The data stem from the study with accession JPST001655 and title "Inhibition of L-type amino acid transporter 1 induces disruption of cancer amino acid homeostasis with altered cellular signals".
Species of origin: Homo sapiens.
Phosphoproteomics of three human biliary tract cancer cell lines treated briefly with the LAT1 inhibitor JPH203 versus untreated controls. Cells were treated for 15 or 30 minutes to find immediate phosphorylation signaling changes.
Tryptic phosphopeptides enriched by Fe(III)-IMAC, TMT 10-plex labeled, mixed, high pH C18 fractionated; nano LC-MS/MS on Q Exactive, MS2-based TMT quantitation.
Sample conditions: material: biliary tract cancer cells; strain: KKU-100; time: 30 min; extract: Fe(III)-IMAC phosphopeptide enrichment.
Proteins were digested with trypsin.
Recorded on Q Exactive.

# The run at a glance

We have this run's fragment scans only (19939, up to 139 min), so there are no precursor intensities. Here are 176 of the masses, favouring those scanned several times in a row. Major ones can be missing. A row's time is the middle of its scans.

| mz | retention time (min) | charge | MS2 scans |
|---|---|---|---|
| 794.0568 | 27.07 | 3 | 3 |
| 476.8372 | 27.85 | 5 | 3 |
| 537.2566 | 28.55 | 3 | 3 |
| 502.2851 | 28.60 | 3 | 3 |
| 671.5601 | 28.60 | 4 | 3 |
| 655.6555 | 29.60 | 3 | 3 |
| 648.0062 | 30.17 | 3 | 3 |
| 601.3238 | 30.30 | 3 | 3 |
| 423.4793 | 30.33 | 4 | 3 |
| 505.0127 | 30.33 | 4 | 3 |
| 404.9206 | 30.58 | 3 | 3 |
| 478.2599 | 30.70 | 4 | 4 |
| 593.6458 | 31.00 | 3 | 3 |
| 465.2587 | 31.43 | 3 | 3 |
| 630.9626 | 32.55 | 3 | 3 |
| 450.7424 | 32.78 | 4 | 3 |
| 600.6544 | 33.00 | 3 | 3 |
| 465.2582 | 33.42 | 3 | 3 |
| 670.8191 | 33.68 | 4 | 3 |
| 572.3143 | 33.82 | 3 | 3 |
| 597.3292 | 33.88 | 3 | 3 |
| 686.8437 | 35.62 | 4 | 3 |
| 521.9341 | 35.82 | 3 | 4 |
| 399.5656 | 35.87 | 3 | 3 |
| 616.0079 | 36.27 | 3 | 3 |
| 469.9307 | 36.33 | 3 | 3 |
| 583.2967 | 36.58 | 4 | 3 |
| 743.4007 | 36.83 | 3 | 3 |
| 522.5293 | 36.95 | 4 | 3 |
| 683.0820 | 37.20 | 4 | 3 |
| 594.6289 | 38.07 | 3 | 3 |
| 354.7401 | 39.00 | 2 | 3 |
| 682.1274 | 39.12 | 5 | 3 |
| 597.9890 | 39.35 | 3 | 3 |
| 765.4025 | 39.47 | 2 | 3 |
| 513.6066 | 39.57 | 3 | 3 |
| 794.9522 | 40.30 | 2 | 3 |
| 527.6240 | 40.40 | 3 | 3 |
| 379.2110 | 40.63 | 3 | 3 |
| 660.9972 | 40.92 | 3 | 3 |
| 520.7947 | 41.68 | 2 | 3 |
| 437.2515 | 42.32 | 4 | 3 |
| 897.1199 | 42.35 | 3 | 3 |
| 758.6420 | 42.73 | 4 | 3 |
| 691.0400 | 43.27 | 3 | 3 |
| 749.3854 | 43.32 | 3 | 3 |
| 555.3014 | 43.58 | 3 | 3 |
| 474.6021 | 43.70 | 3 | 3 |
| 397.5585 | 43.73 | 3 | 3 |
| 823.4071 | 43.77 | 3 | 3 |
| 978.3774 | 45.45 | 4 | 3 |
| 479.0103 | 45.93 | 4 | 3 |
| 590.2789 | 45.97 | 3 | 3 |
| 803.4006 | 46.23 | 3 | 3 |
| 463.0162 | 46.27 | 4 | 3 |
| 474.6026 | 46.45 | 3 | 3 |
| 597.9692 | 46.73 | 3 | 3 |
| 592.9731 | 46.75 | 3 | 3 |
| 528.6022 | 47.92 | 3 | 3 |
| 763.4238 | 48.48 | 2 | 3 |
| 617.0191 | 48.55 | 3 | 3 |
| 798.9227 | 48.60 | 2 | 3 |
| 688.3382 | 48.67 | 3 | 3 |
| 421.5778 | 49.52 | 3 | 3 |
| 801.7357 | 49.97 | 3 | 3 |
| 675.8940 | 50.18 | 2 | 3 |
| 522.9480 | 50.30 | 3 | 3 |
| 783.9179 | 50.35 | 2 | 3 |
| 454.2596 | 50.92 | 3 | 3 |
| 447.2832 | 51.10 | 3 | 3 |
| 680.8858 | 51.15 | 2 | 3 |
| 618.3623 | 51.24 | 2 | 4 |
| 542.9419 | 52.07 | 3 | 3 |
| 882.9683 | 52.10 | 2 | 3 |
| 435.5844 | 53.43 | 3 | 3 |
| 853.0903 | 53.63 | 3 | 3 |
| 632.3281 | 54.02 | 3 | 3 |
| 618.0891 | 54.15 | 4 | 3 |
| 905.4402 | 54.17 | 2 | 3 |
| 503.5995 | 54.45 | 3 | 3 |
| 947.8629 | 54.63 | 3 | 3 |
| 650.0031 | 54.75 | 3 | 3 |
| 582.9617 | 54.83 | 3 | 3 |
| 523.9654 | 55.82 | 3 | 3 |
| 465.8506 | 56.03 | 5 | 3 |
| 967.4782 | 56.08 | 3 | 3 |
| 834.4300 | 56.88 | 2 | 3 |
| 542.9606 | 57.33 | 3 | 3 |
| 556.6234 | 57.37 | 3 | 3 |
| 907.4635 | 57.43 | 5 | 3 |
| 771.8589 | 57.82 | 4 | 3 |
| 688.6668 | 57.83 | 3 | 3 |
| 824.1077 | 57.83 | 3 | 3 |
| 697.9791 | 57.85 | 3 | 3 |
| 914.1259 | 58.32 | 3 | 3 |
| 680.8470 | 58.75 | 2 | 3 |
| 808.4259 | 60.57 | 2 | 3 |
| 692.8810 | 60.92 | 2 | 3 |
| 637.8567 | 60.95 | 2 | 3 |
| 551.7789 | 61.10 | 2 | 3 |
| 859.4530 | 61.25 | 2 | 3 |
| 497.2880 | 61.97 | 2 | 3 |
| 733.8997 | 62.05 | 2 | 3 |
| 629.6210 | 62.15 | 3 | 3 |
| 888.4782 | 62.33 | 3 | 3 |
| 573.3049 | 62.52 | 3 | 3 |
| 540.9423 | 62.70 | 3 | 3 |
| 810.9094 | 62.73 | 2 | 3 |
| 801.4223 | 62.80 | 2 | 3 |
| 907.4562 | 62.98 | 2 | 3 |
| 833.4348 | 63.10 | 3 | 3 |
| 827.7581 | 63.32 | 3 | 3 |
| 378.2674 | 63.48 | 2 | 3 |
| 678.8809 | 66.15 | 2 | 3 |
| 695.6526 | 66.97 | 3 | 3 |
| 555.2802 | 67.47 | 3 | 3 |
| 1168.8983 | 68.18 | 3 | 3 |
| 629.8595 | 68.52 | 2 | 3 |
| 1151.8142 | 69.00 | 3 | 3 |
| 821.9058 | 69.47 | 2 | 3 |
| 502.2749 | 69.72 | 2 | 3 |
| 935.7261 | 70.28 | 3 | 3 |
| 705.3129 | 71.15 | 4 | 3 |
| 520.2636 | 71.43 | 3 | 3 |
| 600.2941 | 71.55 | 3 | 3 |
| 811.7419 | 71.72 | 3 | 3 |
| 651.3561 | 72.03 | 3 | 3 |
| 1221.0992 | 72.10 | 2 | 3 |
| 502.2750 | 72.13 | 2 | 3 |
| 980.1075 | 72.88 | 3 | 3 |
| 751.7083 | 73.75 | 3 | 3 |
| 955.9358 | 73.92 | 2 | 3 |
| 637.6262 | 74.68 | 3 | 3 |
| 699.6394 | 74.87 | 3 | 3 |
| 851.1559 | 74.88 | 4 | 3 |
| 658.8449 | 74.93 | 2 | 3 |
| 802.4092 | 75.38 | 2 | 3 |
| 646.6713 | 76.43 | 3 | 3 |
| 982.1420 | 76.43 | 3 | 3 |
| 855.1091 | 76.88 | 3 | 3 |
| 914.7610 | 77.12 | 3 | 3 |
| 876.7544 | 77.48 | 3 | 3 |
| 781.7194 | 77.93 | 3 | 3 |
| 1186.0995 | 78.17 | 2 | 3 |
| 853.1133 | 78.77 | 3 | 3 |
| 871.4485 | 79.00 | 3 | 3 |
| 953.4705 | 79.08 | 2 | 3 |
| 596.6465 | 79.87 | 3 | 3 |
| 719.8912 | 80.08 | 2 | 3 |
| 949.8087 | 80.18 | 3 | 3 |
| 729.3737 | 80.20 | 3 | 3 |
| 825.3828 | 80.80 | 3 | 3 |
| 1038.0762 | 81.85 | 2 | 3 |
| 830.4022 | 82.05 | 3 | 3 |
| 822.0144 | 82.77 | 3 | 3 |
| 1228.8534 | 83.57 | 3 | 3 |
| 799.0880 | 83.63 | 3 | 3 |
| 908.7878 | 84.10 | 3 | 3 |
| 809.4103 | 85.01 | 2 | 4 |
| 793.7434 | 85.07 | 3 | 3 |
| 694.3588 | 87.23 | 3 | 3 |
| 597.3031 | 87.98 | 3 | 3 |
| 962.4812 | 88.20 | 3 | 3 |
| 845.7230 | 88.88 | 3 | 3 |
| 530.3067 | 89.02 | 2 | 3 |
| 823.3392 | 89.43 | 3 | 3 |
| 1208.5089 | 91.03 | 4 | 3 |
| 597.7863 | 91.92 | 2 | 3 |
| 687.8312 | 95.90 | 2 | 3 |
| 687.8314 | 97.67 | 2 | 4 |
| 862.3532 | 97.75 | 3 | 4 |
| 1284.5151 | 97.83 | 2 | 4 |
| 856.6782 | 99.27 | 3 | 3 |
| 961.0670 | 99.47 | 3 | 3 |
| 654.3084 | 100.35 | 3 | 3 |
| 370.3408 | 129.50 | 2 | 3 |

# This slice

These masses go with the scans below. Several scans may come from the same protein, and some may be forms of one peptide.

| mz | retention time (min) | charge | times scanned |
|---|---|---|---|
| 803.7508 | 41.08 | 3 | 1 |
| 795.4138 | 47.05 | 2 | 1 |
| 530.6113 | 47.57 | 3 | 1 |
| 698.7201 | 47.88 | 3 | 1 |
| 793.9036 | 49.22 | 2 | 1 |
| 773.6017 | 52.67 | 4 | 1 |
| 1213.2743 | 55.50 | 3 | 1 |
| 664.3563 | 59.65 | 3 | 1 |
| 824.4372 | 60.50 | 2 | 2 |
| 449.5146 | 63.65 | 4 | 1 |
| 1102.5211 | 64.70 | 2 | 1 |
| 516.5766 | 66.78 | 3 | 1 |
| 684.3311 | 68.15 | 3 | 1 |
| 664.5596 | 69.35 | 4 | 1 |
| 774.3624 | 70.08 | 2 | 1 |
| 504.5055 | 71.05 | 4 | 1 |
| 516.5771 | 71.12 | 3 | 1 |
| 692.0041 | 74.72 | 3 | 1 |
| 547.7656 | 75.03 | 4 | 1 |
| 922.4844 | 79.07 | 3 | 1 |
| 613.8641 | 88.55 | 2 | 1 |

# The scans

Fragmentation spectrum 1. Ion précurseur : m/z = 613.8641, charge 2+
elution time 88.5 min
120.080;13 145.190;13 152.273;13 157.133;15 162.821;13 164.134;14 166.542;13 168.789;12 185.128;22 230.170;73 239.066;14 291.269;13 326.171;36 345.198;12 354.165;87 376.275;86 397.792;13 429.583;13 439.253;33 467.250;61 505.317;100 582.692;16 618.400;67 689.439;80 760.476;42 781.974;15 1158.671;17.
Rank 1: [Acetyl]-EVVPAEIAK[TMT6plex]
Match probability: 85%
Protein: Isoform 3 of Protein lin-54 homolog (LIN54, Q6MZP7-3)
Peak labels:
m/z 230.170: whole tag
m/z 376.275: y1+
m/z 439.253: a4+
m/z 467.250: b4+
m/z 689.439: y4+
m/z 760.476: y5+

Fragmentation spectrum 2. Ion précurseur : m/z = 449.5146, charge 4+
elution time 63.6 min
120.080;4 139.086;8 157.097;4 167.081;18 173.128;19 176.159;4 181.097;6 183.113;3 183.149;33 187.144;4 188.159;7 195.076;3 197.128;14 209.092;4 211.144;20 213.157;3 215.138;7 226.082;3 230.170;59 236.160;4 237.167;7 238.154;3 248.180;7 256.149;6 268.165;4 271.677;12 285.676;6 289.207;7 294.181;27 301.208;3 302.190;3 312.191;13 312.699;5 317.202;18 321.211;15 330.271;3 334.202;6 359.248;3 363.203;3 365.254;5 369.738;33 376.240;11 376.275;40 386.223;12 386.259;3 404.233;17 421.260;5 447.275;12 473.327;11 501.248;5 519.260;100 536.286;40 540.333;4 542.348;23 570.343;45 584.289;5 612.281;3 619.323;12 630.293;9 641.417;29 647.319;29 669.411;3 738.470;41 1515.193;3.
Rank 1: unknown

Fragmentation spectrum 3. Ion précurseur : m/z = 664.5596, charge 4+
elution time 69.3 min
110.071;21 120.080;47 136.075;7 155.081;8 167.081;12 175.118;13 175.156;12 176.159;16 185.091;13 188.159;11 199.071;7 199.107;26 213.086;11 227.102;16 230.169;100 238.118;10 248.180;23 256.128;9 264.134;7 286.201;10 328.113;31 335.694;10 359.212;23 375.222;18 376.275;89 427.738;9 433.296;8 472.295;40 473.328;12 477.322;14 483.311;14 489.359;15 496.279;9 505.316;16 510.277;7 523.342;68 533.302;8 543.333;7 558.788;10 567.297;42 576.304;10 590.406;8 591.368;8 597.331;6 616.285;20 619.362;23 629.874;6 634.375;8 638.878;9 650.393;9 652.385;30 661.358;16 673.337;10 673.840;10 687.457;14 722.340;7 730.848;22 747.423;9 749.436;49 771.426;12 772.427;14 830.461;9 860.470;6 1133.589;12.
Rank 1: no confident match

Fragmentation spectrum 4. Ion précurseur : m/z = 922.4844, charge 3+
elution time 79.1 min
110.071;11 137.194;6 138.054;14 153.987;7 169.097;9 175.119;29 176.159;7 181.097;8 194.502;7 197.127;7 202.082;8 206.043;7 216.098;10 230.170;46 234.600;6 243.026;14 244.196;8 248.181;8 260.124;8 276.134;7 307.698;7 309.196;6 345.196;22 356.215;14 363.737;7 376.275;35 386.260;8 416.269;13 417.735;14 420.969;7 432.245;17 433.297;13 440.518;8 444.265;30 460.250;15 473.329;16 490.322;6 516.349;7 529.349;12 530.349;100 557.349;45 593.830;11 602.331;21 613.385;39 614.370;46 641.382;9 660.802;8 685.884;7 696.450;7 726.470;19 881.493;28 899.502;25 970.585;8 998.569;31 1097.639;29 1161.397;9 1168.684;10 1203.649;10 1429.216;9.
Rank 1: [TMT6plex]-DVLGPSTVVANSDESQLLT[Phospho]PGK[TMT6plex]
Match probability: 99%
Protein: Oxysterol-binding protein-related protein 8 (OSBPL8, Q9BZF1)
Peak labels:
m/z 202.082: internal-NS
m/z 216.098: internal-SQ
m/z 230.170: whole tag
m/z 345.196: b1+
m/z 363.737: y5-H3PO4++
m/z 376.275: y1+
m/z 416.269: a2+
m/z 433.297: y2+
m/z 444.265: b2+
m/z 529.349: a3+
m/z 530.349: y3+
m/z 557.349: b3+
m/z 613.385: y4-H3PO4+
m/z 614.370: b4+
m/z 726.470: y5-H3PO4+
m/z 881.493: b7-H2O+
m/z 899.502: b7+
m/z 998.569: b8+
m/z 1097.639: b9+
m/z 1168.684: b10+

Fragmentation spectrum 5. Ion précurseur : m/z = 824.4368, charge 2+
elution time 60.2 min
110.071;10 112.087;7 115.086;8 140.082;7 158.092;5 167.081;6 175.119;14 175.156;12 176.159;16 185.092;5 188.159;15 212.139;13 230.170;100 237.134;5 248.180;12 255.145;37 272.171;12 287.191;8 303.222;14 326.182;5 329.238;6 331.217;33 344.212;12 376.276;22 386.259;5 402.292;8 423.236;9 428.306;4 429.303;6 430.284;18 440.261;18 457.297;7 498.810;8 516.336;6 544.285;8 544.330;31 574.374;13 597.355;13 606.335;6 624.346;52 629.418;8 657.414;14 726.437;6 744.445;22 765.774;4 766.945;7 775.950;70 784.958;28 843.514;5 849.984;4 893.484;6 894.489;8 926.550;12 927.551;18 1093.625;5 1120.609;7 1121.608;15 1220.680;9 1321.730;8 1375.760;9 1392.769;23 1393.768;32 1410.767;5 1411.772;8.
Rank 1: [TMT6plex]-TVNLSVT[Phospho]PSPAPR
Match probability: 99%
Protein: Phosphatase and actin regulator 4 (PHACTR4, Q8IZ21)
Peak labels:
m/z 112.087: imm R-NH3
m/z 158.092: y1-NH3+
m/z 175.119: y1+
m/z 230.170: whole tag
m/z 255.145: y2-NH3+
m/z 272.171: y2+
m/z 303.222: a1+
m/z 326.182: y3-NH3+
m/z 331.217: b1+
m/z 402.292: a2+
m/z 423.236: y4-NH3+
m/z 430.284: b2+
m/z 440.261: y4+
m/z 516.336: a3+
m/z 544.330: b3+
m/z 606.335: y6-H2O+
m/z 624.346: y6+
m/z 629.418: a4+
m/z 657.414: b4+
m/z 726.437: b5-H2O+
m/z 744.445: b5+
m/z 843.514: b6+
m/z 893.484: y9-H3PO4+
m/z 926.550: b7-H3PO4+
m/z 1120.609: y11-H3PO4+

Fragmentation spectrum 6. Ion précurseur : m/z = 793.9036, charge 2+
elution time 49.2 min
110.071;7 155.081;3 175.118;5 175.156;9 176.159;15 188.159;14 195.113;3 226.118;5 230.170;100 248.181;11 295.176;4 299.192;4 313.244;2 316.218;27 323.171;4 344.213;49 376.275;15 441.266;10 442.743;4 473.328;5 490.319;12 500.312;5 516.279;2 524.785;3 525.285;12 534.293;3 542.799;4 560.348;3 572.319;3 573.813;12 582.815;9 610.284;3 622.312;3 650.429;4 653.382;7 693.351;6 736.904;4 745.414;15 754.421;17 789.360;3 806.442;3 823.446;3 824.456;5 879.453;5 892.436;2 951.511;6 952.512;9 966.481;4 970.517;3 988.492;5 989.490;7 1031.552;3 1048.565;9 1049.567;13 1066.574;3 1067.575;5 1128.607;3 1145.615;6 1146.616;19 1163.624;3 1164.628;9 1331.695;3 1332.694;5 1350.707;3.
Rank 1: [TMT6plex]-NPPGAS[Phospho]TYNK[TMT6plex]
Match probability: 95%
Also possible: [TMT6plex]-NPPGAST[Phospho]YNK[TMT6plex] (confidence 5%)
Protein: Heterogeneous nuclear ribonucleoprotein U-like protein 1 (HNRNPUL1, Q9BUJ2)
Peak labels under the best match:
m/z 226.118: internal-PGA
m/z 230.170: whole tag
m/z 316.218: a1+
m/z 323.171: internal-PPGA
m/z 344.213: b1+
m/z 376.275: y1+
m/z 441.266: b2+
m/z 490.319: y2+
m/z 524.785: y8-H3PO4++
m/z 653.382: y3+
m/z 823.446: y5-H3PO4+
m/z 951.511: y7-H3PO4+
m/z 1048.565: y8-H3PO4+
m/z 1145.615: y9-H3PO4+

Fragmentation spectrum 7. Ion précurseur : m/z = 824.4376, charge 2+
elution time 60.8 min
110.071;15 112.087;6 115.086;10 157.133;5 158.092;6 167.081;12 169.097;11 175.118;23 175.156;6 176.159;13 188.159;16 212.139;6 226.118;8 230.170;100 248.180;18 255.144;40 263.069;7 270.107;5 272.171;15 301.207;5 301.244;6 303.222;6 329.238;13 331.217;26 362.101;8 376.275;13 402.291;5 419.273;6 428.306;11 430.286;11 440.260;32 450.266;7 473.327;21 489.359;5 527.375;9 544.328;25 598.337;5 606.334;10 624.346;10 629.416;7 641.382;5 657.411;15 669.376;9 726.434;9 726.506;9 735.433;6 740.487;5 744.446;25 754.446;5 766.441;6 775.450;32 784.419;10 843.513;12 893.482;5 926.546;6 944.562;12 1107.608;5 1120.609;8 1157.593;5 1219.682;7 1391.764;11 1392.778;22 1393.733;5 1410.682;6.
The same precursor as scan 5. Recurring here: scan 5's b3+, b4+, b5+, b6+, y1+, y2+, y4+ and y6+.
Rank 1: [TMT6plex]-TVNLSVT[Phospho]PSPAPR
Match probability: 90%
Also possible: [TMT6plex]-TVNLSVTPS[Phospho]PAPR (confidence 10%)
Protein: Phosphatase and actin regulator 4 (PHACTR4, Q8IZ21)
Peak labels under the best match:
m/z 112.087: imm R-NH3
m/z 158.092: y1-NH3+
m/z 169.097: internal-PA
m/z 175.118: y1+
m/z 230.170: whole tag
m/z 255.144: y2-NH3+
m/z 272.171: y2+
m/z 303.222: a1+
m/z 331.217: b1+
m/z 402.291: a2+
m/z 430.286: b2+
m/z 440.260: y4+
m/z 544.328: b3+
m/z 606.334: y6-H2O+
m/z 624.346: y6+
m/z 629.416: a4+
m/z 657.411: b4+
m/z 726.434: b5-H2O+
m/z 744.446: b5+
m/z 775.450: parent-H3PO4++
m/z 843.513: b6+
m/z 893.482: y9-H3PO4+
m/z 926.546: b7-H3PO4+
m/z 1120.609: y11-H3PO4+
m/z 1219.682: y12-H3PO4+

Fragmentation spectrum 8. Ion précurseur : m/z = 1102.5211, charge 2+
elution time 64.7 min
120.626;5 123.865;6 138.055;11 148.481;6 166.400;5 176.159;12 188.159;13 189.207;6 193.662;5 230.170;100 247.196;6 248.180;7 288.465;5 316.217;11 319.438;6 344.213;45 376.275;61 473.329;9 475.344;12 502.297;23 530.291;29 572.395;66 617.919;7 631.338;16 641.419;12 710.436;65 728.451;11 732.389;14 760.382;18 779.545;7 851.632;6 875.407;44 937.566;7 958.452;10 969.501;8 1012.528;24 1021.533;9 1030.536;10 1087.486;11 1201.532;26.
Rank 1: [TMT6plex]-NWTEDM[Oxidation]EGGISS[Phospho]PVK[TMT6plex]
Match probability: 95%
Protein: Nuclear factor 1 C-type (NFIC, P08651)
Peak labels:
m/z 230.170: whole tag
m/z 316.217: a1+
m/z 344.213: b1+
m/z 376.275: y1+
m/z 475.344: y2+
m/z 502.297: a2+
m/z 530.291: b2+
m/z 572.395: y3+
m/z 631.338: b3+
m/z 641.419: y4-H3PO4+
m/z 728.451: y5-H3PO4+
m/z 732.389: a4+
m/z 760.382: b4+
m/z 875.407: b5+
m/z 1087.486: b7-CH4SO+
m/z 1201.532: b9-CH4SO+

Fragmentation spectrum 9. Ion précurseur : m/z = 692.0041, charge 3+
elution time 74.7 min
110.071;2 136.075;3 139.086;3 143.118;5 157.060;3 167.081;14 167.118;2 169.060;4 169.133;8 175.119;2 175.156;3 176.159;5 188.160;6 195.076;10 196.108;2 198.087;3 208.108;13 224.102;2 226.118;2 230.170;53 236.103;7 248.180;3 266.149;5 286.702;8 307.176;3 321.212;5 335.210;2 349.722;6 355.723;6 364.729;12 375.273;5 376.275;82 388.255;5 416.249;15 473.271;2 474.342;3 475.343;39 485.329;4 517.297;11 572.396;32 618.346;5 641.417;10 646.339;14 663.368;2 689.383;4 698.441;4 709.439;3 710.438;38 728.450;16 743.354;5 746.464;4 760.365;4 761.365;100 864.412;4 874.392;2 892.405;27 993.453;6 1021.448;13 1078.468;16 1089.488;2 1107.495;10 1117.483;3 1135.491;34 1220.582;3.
Compared with scan 8, this peptide measures about 130.04 Da lighter. The peaks in common include scan 8's y1+, y2+ and y3+.
Rank 1: [TMT6plex]-WTEDMEGGISS[Phospho]PVK[TMT6plex]
Match probability: 98%
Protein: Nuclear factor 1 C-type (NFIC, P08651)
Peak labels:
m/z 230.170: whole tag
m/z 286.702: y3++
m/z 321.212: y4-H3PO4++
m/z 364.729: y5-H3PO4++
m/z 376.275: y1+
m/z 388.255: a1+
m/z 416.249: b1+
m/z 475.343: y2+
m/z 517.297: b2+
m/z 572.396: y3+
m/z 618.346: a3+
m/z 641.417: y4-H3PO4+
m/z 646.339: b3+
m/z 728.450: y5-H3PO4+
m/z 743.354: b4-H2O+
m/z 761.365: b4+
m/z 864.412: a5+
m/z 874.392: b5-H2O+
m/z 892.405: b5+
m/z 993.453: a6+
m/z 1021.448: b6+
m/z 1078.468: b7+
m/z 1107.495: a8+
m/z 1117.483: b8-H2O+
m/z 1135.491: b8+

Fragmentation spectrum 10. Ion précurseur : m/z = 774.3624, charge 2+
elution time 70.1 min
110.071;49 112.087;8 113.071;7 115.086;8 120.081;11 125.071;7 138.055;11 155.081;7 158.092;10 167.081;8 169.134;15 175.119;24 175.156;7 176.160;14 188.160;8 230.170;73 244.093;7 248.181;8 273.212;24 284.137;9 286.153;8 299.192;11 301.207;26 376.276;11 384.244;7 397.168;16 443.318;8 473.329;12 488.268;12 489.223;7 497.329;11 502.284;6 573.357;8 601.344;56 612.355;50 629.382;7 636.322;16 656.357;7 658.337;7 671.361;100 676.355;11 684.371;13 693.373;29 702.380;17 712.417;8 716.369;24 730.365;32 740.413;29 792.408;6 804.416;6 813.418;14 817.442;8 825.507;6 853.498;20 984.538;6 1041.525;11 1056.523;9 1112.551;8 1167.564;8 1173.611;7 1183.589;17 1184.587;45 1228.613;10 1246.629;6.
Rank 1: [TMT6plex]-AM[Oxidation]LDQLMGTS[Phospho]R
Match probability: 55%
Also possible: [TMT6plex]-AM[Oxidation]LDQLMGT[Phospho]SR (confidence 35%)
Protein: Putative RNA-binding protein Luc7-like 2 (LUC7L2, Q9Y383)
Peak labels under the best match:
m/z 112.087: imm R-NH3
m/z 158.092: y1-NH3+
m/z 175.119: y1+
m/z 230.170: whole tag
m/z 273.212: a1+
m/z 301.207: b1+
m/z 384.244: b2-CH4SO+
m/z 497.329: b3-CH4SO+
m/z 612.355: b4-CH4SO+
m/z 658.337: b4-H2O+
m/z 676.355: b4+
m/z 740.413: b5-CH4SO+
m/z 804.416: b5+
m/z 853.498: b6-CH4SO+
m/z 984.538: b7-CH4SO+

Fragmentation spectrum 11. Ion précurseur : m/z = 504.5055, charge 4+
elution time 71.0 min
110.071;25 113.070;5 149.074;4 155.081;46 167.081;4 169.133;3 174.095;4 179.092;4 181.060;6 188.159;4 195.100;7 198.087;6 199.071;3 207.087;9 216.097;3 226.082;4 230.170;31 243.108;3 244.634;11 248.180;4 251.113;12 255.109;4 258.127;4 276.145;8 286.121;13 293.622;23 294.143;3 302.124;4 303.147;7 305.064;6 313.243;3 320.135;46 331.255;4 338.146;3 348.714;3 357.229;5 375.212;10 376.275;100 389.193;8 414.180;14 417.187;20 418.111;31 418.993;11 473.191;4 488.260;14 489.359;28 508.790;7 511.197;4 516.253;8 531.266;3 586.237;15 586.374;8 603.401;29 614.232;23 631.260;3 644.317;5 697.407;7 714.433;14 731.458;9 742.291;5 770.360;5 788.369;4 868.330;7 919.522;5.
Rank 1: [Acetyl]-AHS[Phospho]PVQSGLPGMQNLK[TMT6plex]
Match probability: 99%
Protein: a variant or close relative of Serine/threonine-protein kinase 26 (STK26, Q9P289)
Peak labels:
m/z 110.071: imm H
m/z 155.081: internal-PG
m/z 198.087: internal-QS-H2O
m/z 216.097: internal-QS
m/z 230.170: whole tag
m/z 243.108: internal-QN
m/z 251.113: b2+
m/z 286.121: internal-PGM
m/z 305.064: internal-HS[Phospho]
m/z 320.135: b3-H3PO4+
m/z 376.275: y1+
m/z 414.180: internal-PGMQ
m/z 417.187: b4-H3PO4+
m/z 418.111: b3+
m/z 489.359: y2+
m/z 508.790: y7++
m/z 516.253: b5-H3PO4+
m/z 586.237: a5+
m/z 586.374: y3-NH3+
m/z 603.401: y3+
m/z 614.232: b5+
m/z 644.317: b6-H3PO4+
m/z 714.433: y4-NH3+
m/z 731.458: y4+
m/z 742.291: b6+
m/z 788.369: b8-H3PO4+
m/z 868.330: b8-H2O+
m/z 919.522: y6+

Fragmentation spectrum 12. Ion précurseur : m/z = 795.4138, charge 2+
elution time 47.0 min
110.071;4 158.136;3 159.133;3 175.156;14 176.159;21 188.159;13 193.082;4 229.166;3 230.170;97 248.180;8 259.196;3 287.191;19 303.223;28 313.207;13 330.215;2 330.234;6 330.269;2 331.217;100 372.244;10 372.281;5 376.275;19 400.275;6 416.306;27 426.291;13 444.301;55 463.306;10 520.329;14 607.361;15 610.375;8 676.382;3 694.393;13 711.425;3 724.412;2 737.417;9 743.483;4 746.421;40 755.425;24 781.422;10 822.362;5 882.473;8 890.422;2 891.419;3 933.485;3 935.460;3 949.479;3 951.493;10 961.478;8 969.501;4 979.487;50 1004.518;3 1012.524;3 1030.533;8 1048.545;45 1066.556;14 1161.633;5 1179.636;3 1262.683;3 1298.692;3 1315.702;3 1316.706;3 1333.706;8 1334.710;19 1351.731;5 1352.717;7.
Rank 1: [TMT6plex]-TLPS[Phospho]TSSSGSK[TMT6plex]
Match probability: 98%
Protein: Nuclear factor 1 C-type (NFIC, P08651)
Peak labels:
m/z 230.170: whole tag
m/z 303.223: a1+
m/z 331.217: b1+
m/z 376.275: y1+
m/z 416.306: a2+
m/z 426.291: b2-H2O+
m/z 444.301: b2+
m/z 463.306: y2+
m/z 520.329: y3+
m/z 607.361: y4+
m/z 610.375: b4-H3PO4+
m/z 676.382: y5-H2O+
m/z 694.393: y5+
m/z 711.425: b5-H3PO4+
m/z 746.421: parent-H3PO4++
m/z 781.422: y6+
m/z 882.473: y7+
m/z 951.493: y8-H3PO4+
m/z 1048.545: y9-H3PO4+
m/z 1161.633: y10-H3PO4+

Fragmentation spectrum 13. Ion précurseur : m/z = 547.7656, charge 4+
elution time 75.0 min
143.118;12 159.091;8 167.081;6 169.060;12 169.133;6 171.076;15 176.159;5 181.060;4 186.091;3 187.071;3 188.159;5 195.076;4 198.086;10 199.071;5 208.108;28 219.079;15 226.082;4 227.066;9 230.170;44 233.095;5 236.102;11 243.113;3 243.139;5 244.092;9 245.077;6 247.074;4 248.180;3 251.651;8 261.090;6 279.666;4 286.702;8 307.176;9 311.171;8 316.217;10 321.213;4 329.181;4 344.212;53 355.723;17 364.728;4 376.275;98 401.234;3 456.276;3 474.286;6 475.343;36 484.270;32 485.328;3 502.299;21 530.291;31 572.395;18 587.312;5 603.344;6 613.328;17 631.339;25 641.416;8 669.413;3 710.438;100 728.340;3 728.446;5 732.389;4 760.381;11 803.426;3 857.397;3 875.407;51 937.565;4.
Against scan 8, this peptide measures about 15.99 Da lighter. Recurring here: that scan's b1+, b2+, b3+, b4+, b5+, y1+, y2+ and y3+.
Rank 1: [TMT6plex]-NWTEDMEGGISS[Phospho]PVK[TMT6plex]
Match probability: 98%
Protein: Nuclear factor 1 C-type (NFIC, P08651)
Peak labels:
m/z 159.091: imm W
m/z 169.060: internal-EG-H2O
m/z 187.071: internal-EG
m/z 219.079: internal-DM-CO
m/z 226.082: internal-EGG-H2O
m/z 227.066: internal-ED-H2O
m/z 230.170: whole tag
m/z 233.095: internal-ME-CO
m/z 244.092: internal-EGG
m/z 245.077: internal-ED
m/z 247.074: internal-DM
m/z 261.090: internal-ME
m/z 286.702: y3++
m/z 316.217: a1+
m/z 321.213: y4-H3PO4++
m/z 344.212: b1+
m/z 364.728: y5-H3PO4++
m/z 376.275: y1+
m/z 475.343: y2+
m/z 502.299: a2+
m/z 530.291: b2+
m/z 572.395: y3+
m/z 603.344: a3+
m/z 613.328: b3-H2O+
m/z 631.339: b3+
m/z 641.416: y4-H3PO4+
m/z 728.446: y5-H3PO4+
m/z 732.389: a4+
m/z 760.381: b4+
m/z 857.397: b5-H2O+
m/z 875.407: b5+

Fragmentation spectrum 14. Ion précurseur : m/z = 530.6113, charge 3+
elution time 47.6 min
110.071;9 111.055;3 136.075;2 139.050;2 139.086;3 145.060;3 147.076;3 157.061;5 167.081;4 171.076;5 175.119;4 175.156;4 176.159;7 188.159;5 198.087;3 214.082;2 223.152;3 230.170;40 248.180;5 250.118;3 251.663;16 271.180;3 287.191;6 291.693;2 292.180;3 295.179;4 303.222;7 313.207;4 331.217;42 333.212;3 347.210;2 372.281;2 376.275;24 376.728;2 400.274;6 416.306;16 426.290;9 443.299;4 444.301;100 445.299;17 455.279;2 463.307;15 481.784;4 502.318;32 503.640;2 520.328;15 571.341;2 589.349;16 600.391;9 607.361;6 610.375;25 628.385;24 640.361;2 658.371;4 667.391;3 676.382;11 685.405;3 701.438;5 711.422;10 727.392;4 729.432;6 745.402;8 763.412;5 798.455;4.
Rank 1: [TMT6plex]-TLPSTSSS[Phospho]GSK[TMT6plex]
Match probability: 35%
Also possible: [TMT6plex]-TLPSTSS[Phospho]SGSK[TMT6plex] (confidence 35%); [TMT6plex]-TLPSTS[Phospho]SSGSK[TMT6plex] (confidence 15%); [TMT6plex]-TLPSTSSSGS[Phospho]K[TMT6plex] (confidence 10%)
Protein: Nuclear factor 1 C-type (NFIC, P08651)
Peak labels under the best match:
m/z 145.060: internal-GS
m/z 223.152: y2-H2O++
m/z 230.170: whole tag
m/z 251.663: y3-H2O++
m/z 295.179: y4-H3PO4++
m/z 303.222: a1+
m/z 331.217: b1+
m/z 376.275: y1+
m/z 416.306: a2+
m/z 426.290: b2-H2O+
m/z 444.301: b2+
m/z 445.299: y2-H2O+
m/z 463.307: y2+
m/z 502.318: y3-H2O+
m/z 520.328: y3+
m/z 589.349: y4-H3PO4+
m/z 600.391: a4+
m/z 610.375: b4-H2O+
m/z 628.385: b4+
m/z 676.382: y5-H3PO4+
m/z 701.438: a5+
m/z 711.422: b5-H2O+
m/z 729.432: b5+
m/z 763.412: y6-H3PO4+
m/z 798.455: b6-H2O+

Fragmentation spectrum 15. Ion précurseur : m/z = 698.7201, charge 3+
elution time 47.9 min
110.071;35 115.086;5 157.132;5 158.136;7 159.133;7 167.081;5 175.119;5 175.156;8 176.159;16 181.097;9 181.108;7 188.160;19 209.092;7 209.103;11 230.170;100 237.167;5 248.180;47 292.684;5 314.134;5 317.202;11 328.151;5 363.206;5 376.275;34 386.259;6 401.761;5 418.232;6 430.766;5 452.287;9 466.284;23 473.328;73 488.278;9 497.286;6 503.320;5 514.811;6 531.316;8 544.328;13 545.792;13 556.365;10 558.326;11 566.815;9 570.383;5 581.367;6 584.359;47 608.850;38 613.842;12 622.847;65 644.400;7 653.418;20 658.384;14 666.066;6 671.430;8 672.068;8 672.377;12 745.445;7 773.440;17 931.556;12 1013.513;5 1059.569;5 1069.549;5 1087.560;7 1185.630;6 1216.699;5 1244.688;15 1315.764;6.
Rank 1: [TMT6plex]-SQK[TMT6plex]EPSEVPT[Phospho]PK[TMT6plex]
Match probability: 99%
Protein: High mobility group protein HMG-I/HMG-Y (HMGA1, P17096)
Peak labels:
m/z 230.170: whole tag
m/z 237.167: y2++
m/z 314.134: internal-EPS
m/z 317.202: b1+
m/z 376.275: y1+
m/z 401.761: b3++
m/z 466.284: b4++
m/z 473.328: y2+
m/z 514.811: b5++
m/z 556.365: y3-H3PO4+
m/z 558.326: b6++
m/z 584.359: internal-K[TMT6plex]EP
m/z 613.842: b7-H2O++
m/z 622.847: b7++
m/z 653.418: y4-H3PO4+
m/z 666.066: parent-H3PO4+++
m/z 672.377: b8++
m/z 931.556: b4+
m/z 1216.699: a7+
m/z 1244.688: b7+

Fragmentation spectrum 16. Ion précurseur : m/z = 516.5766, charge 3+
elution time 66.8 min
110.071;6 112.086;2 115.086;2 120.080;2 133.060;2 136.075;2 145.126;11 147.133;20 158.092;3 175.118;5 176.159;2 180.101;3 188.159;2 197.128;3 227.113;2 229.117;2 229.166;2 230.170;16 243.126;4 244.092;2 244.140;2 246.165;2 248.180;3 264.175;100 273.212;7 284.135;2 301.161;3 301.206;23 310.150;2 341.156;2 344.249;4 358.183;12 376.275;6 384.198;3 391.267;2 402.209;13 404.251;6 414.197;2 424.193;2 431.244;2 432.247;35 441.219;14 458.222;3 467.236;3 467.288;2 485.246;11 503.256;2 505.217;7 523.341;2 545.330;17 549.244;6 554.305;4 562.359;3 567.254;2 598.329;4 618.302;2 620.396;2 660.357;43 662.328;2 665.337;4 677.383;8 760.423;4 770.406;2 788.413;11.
Rank 1: [TMT6plex]-AMLDQLM[Oxidation]GTS[Phospho]R
Match probability: 85%
Also possible: [TMT6plex]-AMLDQLM[Oxidation]GT[Phospho]SR (confidence 15%)
Protein: Putative RNA-binding protein Luc7-like 2 (LUC7L2, Q9Y383)
Peak labels under the best match:
m/z 112.086: imm R-NH3
m/z 158.092: y1-NH3+
m/z 175.118: y1+
m/z 230.170: whole tag
m/z 244.140: y2-H3PO4+
m/z 273.212: a1+
m/z 301.206: b1+
m/z 402.209: y4-H3PO4+
m/z 404.251: a2+
m/z 432.247: b2+
m/z 545.330: b3+
m/z 549.244: y5-H3PO4+
m/z 660.357: b4+
m/z 662.328: y6-H3PO4+
m/z 760.423: a5+
m/z 770.406: b5-H2O+
m/z 788.413: b5+

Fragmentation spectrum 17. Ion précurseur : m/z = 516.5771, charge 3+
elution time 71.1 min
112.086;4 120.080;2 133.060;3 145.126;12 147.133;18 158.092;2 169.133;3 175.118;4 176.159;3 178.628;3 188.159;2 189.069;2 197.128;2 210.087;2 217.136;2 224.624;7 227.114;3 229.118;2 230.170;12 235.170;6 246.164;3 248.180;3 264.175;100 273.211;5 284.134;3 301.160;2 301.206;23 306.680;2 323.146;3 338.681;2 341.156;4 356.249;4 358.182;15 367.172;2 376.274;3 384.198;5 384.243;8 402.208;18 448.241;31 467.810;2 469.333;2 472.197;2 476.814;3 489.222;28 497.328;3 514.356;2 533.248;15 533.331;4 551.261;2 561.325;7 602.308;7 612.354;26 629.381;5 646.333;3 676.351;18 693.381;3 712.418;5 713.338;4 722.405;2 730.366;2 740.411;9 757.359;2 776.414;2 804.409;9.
Rank 1: [TMT6plex]-AM[Oxidation]LDQLMGTS[Phospho]R
Match probability: 50%
Also possible: [TMT6plex]-AM[Oxidation]LDQLMGT[Phospho]SR (confidence 45%)
Protein: Putative RNA-binding protein Luc7-like 2 (LUC7L2, Q9Y383)
Peak labels under the best match:
m/z 112.086: imm R-NH3
m/z 158.092: y1-NH3+
m/z 175.118: y1+
m/z 230.170: whole tag
m/z 273.211: a1+
m/z 301.206: b1+
m/z 384.243: b2-CH4SO+
m/z 402.208: y4-H3PO4+
m/z 448.241: b2+
m/z 497.328: b3-CH4SO+
m/z 533.248: y5-H3PO4+
m/z 533.331: a3+
m/z 561.325: b3+
m/z 612.354: b4-CH4SO+
m/z 646.333: y6-H3PO4+
m/z 676.351: b4+
m/z 740.411: b5-CH4SO+
m/z 776.414: a5+
m/z 804.409: b5+

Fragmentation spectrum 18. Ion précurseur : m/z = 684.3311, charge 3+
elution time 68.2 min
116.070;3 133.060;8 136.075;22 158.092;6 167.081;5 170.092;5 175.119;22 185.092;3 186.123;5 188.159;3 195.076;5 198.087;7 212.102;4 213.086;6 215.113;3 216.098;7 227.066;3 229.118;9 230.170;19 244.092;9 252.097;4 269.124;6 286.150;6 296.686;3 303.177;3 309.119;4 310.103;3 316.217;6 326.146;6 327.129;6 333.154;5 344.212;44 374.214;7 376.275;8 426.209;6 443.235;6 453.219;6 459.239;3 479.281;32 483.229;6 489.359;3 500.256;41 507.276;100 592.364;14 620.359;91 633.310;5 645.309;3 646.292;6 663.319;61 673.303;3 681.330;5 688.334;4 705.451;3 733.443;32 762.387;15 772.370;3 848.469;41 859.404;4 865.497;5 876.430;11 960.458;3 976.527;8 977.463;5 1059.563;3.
Rank 1: [TMT6plex]-NYILDQTNVYGS[Phospho]AQR
Match probability: 99%
Protein: Heterogeneous nuclear ribonucleoprotein U-like protein 1 (HNRNPUL1, Q9BUJ2)
Peak labels:
m/z 136.075: imm Y
m/z 158.092: y1-NH3+
m/z 175.119: y1+
m/z 198.087: internal-TN-H2O
m/z 216.098: internal-TN
m/z 229.118: internal-LD
m/z 230.170: whole tag
m/z 244.092: internal-DQ
m/z 286.150: y2-NH3+
m/z 303.177: y2+
m/z 316.217: a1+
m/z 344.212: b1+
m/z 374.214: y3+
m/z 443.235: y4-H3PO4+
m/z 479.281: a2+
m/z 500.256: y5-H3PO4+
m/z 507.276: b2+
m/z 592.364: a3+
m/z 620.359: b3+
m/z 663.319: y6-H3PO4+
m/z 705.451: a4+
m/z 733.443: b4+
m/z 762.387: y7-H3PO4+
m/z 848.469: b5+
m/z 876.430: y8-H3PO4+
m/z 976.527: b6+
m/z 1059.563: b7-H2O+

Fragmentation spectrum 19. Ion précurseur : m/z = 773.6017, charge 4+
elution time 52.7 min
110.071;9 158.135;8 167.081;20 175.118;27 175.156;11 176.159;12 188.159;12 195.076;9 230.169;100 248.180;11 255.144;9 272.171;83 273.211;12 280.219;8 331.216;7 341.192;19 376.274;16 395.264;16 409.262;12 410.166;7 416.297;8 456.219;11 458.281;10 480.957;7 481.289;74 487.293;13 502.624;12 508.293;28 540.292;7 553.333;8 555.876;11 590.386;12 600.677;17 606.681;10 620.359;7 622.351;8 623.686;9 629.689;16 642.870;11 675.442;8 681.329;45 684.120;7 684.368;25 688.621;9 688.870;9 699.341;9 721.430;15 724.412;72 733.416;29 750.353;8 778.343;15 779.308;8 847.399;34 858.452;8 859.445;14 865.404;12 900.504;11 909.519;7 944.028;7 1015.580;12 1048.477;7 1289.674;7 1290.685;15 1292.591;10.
Rank 1: [TMT6plex]-K[TMT6plex]TEM[Oxidation]DK[TMT6plex]S[Phospho]PFNS[Phospho]PSPQDS[Phospho]PR
Match probability: 55%
Also possible: [TMT6plex]-K[TMT6plex]TEM[Oxidation]DK[TMT6plex]SPFNS[Phospho]PS[Phospho]PQDS[Phospho]PR (confidence 20%); [TMT6plex]-K[TMT6plex]TEM[Oxidation]DK[TMT6plex]S[Phospho]PFNSPS[Phospho]PQDS[Phospho]PR (confidence 5%)
Protein: Nuclear factor 1 C-type (NFIC, P08651), if the peptide is right
Peak labels under the best match:
m/z 175.118: y1+
m/z 230.169: whole tag
m/z 255.144: y2-NH3+
m/z 272.171: y2+
m/z 341.192: y3-H3PO4+
m/z 409.262: b3++
m/z 456.219: y4-H3PO4+
m/z 540.292: b5++
m/z 681.329: y6-H3PO4+
m/z 779.308: y6+
m/z 1015.580: b5-CH4SO+

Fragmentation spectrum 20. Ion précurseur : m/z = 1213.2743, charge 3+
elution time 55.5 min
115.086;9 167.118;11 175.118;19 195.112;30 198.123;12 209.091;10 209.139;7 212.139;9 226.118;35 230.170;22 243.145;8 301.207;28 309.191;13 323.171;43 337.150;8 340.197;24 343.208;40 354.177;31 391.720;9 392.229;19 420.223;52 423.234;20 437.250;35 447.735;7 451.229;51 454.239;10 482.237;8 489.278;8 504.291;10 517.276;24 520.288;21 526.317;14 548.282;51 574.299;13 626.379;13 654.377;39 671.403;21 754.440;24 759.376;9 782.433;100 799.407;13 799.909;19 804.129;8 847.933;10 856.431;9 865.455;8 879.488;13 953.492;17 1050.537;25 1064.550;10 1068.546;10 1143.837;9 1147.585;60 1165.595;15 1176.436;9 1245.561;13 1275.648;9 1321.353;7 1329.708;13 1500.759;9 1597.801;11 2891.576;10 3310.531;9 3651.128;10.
Rank 1: [TMT6plex]-APQQQPPPQQPPPPQPPPQQPPPPPSYS[Phospho]PAR
Match probability: 85%
Also possible: [TMT6plex]-APQQQPPPQQPPPPQPPPQQPPPPPS[Phospho]YSPAR (confidence 15%)
Protein: Heterogeneous nuclear ribonucleoprotein U-like protein 1 (HNRNPUL1, Q9BUJ2)
Peak labels under the best match:
m/z 175.118: y1+
m/z 230.170: whole tag
m/z 301.207: b1+
m/z 323.171: internal-QPP
m/z 343.208: y3+
m/z 354.177: internal-PQQ
m/z 420.223: internal-QPPP
m/z 451.229: internal-QQPP
m/z 482.237: internal-PQQQ
m/z 517.276: internal-PPPPQ
m/z 526.317: b3+
m/z 548.282: internal-PPPQQ
m/z 574.299: y11-H3PO4++
m/z 626.379: a4+
m/z 654.377: b4+
m/z 754.440: a5+
m/z 759.376: y7-H3PO4+
m/z 782.433: b5+
m/z 799.407: y15-H3PO4++
m/z 799.909: y15-H3PO4++ iso1
m/z 847.933: y16-H3PO4++
m/z 856.431: y8-H3PO4+
m/z 879.488: b6+
m/z 1050.537: y10-H3PO4+
m/z 1147.585: y11-H3PO4+
m/z 1245.561: y11+
m/z 1275.648: y12-H3PO4+
m/z 1329.708: b10+
m/z 1500.759: y14-H3PO4+
m/z 1597.801: y15-H3PO4+

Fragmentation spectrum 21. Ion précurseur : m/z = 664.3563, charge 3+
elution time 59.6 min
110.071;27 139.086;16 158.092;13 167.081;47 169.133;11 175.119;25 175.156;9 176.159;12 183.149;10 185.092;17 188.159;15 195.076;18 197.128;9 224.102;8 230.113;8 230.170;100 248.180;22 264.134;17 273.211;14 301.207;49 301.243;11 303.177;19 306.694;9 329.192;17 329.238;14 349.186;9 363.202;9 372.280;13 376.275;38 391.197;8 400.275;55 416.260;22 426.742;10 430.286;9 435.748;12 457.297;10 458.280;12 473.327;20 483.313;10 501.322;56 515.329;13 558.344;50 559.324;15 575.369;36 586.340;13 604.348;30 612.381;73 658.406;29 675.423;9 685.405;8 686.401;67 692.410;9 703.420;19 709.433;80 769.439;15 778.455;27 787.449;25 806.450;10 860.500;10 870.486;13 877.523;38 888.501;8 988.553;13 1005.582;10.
Rank 1: [TMT6plex]-AVTGQTTQVS[Phospho]PPVIAGR
Match probability: 99%
Protein: Isoform 3 of Protein lin-54 homolog (LIN54, Q6MZP7-3) (or a close relative)
Peak labels:
m/z 158.092: y1-NH3+
m/z 169.133: internal-PV-CO
m/z 175.119: y1+
m/z 197.128: internal-PV
m/z 230.113: internal-QT
m/z 230.170: whole tag
m/z 273.211: a1+
m/z 301.207: b1+
m/z 303.177: y3+
m/z 306.694: y6++
m/z 372.280: a2+
m/z 400.275: b2+
m/z 416.260: y4+
m/z 473.327: a3+
m/z 483.313: b3-H2O+
m/z 501.322: b3+
m/z 515.329: y5+
m/z 558.344: b4+
m/z 612.381: y6+
m/z 658.406: a5+
m/z 686.401: b5+
m/z 692.410: y7-NH3+
m/z 709.433: y7+
m/z 769.439: b6-H2O+
m/z 778.455: y8-H3PO4+
m/z 787.449: b6+
m/z 860.500: a7+
m/z 870.486: b7-H2O+
m/z 877.523: y9-H3PO4+
m/z 888.501: b7+
m/z 1005.582: y10-H3PO4+

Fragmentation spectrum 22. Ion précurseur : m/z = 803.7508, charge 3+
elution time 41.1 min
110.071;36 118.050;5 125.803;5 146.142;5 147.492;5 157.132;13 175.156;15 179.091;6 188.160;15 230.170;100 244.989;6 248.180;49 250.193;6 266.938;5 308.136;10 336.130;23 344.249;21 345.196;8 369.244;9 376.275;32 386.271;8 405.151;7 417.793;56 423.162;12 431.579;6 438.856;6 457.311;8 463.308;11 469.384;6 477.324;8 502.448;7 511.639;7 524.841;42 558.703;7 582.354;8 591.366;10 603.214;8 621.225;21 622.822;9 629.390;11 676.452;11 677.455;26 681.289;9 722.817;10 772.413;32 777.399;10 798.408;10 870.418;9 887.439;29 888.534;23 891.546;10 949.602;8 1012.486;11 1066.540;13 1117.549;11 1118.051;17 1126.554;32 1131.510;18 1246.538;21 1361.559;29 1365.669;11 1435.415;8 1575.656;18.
Rank 1: [TMT6plex]-RAAEDDEDDDVDTK[TMT6plex]K[TMT6plex]
Match probability: 99%
Protein: Prothymosin alpha (PTMA, P06454)
Peak labels:
m/z 230.170: whole tag
m/z 376.275: y1+
m/z 386.271: b1+
m/z 417.793: y3++
m/z 457.311: b2+
m/z 524.841: y5++
m/z 582.354: y6++
m/z 681.289: b10++
m/z 772.413: b5+
m/z 870.418: b6-NH3+
m/z 887.439: b6+
m/z 949.602: y4+
m/z 1012.486: y14++
m/z 1131.510: b8+
m/z 1246.538: b9+
m/z 1361.559: b10+
m/z 1575.656: b12+

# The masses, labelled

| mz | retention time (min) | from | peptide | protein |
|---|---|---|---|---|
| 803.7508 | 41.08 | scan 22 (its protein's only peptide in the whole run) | [TMT6plex]-RAAEDDEDDDVDTK[TMT6plex]K[TMT6plex] | PTMA (rests on one peptide) |
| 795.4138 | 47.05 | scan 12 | [TMT6plex]-TLPS[Phospho]TSSSGSK[TMT6plex] | NFIC |
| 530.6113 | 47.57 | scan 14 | [TMT6plex]-TLPSTSSS[Phospho]GSK[TMT6plex] (site uncertain) | NFIC |
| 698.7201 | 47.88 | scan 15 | [TMT6plex]-SQK[TMT6plex]EPSEVPT[Phospho]PK[TMT6plex] | HMGA1 |
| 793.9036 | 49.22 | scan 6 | [TMT6plex]-NPPGAS[Phospho]TYNK[TMT6plex] (site uncertain) | HNRNPUL1 |
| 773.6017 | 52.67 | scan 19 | [TMT6plex]-K[TMT6plex]TEM[Oxidation]DK[TMT6plex]S[Phospho]PFNS[Phospho]PSPQDS[Phospho]PR (uncertain) | NFIC, if the peptide is right |
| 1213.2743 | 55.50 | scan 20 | [TMT6plex]-APQQQPPPQQPPPPQPPPQQPPPPPSYS[Phospho]PAR (site uncertain) | HNRNPUL1 |
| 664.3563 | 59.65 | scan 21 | [TMT6plex]-AVTGQTTQVS[Phospho]PPVIAGR | LIN54 (or a close relative) |
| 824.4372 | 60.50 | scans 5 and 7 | [TMT6plex]-TVNLSVT[Phospho]PSPAPR | PHACTR4 |
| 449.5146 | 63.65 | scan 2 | unknown | - |
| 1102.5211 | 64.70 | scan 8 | [TMT6plex]-NWTEDM[Oxidation]EGGISS[Phospho]PVK[TMT6plex] | NFIC |
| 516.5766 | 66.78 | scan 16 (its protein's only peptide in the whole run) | [TMT6plex]-AMLDQLM[Oxidation]GTS[Phospho]R (site uncertain) | LUC7L2 (rests on one peptide) |
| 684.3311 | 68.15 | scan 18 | [TMT6plex]-NYILDQTNVYGS[Phospho]AQR | HNRNPUL1 |
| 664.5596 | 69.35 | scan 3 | unknown | - |
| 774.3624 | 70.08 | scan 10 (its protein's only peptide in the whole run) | [TMT6plex]-AM[Oxidation]LDQLMGTS[Phospho]R (site uncertain) | LUC7L2 (rests on one peptide) |
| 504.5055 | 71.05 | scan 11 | [Acetyl]-AHS[Phospho]PVQSGLPGMQNLK[TMT6plex] | a variant or close relative of STK26 |
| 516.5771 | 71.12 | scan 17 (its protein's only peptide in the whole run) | [TMT6plex]-AM[Oxidation]LDQLMGTS[Phospho]R (site uncertain) | LUC7L2 (rests on one peptide) |
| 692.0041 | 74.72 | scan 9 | [TMT6plex]-WTEDMEGGISS[Phospho]PVK[TMT6plex] | NFIC |
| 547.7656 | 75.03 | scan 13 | [TMT6plex]-NWTEDMEGGISS[Phospho]PVK[TMT6plex] | NFIC |
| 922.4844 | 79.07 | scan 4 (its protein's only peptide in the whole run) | [TMT6plex]-DVLGPSTVVANSDESQLLT[Phospho]PGK[TMT6plex] | OSBPL8 (rests on one peptide) |
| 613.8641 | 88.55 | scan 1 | [Acetyl]-EVVPAEIAK[TMT6plex] | LIN54 |

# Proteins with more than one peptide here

- Scans 1 and 21: 2 peptides of Isoform 3 of Protein lin-54 homolog (LIN54, Q6MZP7-3). These scans cover residues 2-10 and 34-50 of its 528 residues. 1 of the peptides could also come from a close relative.
- Scans 6, 18 and 20: 3 peptides of Heterogeneous nuclear ribonucleoprotein U-like protein 1 (HNRNPUL1, Q9BUJ2). These scans cover residues 501-515 and 691-731 of its 856 residues.
- Scans 8, 9, 12, 13 and 14: 3 peptides of Nuclear factor 1 C-type (NFIC, P08651). These scans cover residues 270-280 and 312-326 of its 508 residues. Scan 19 may belong here too.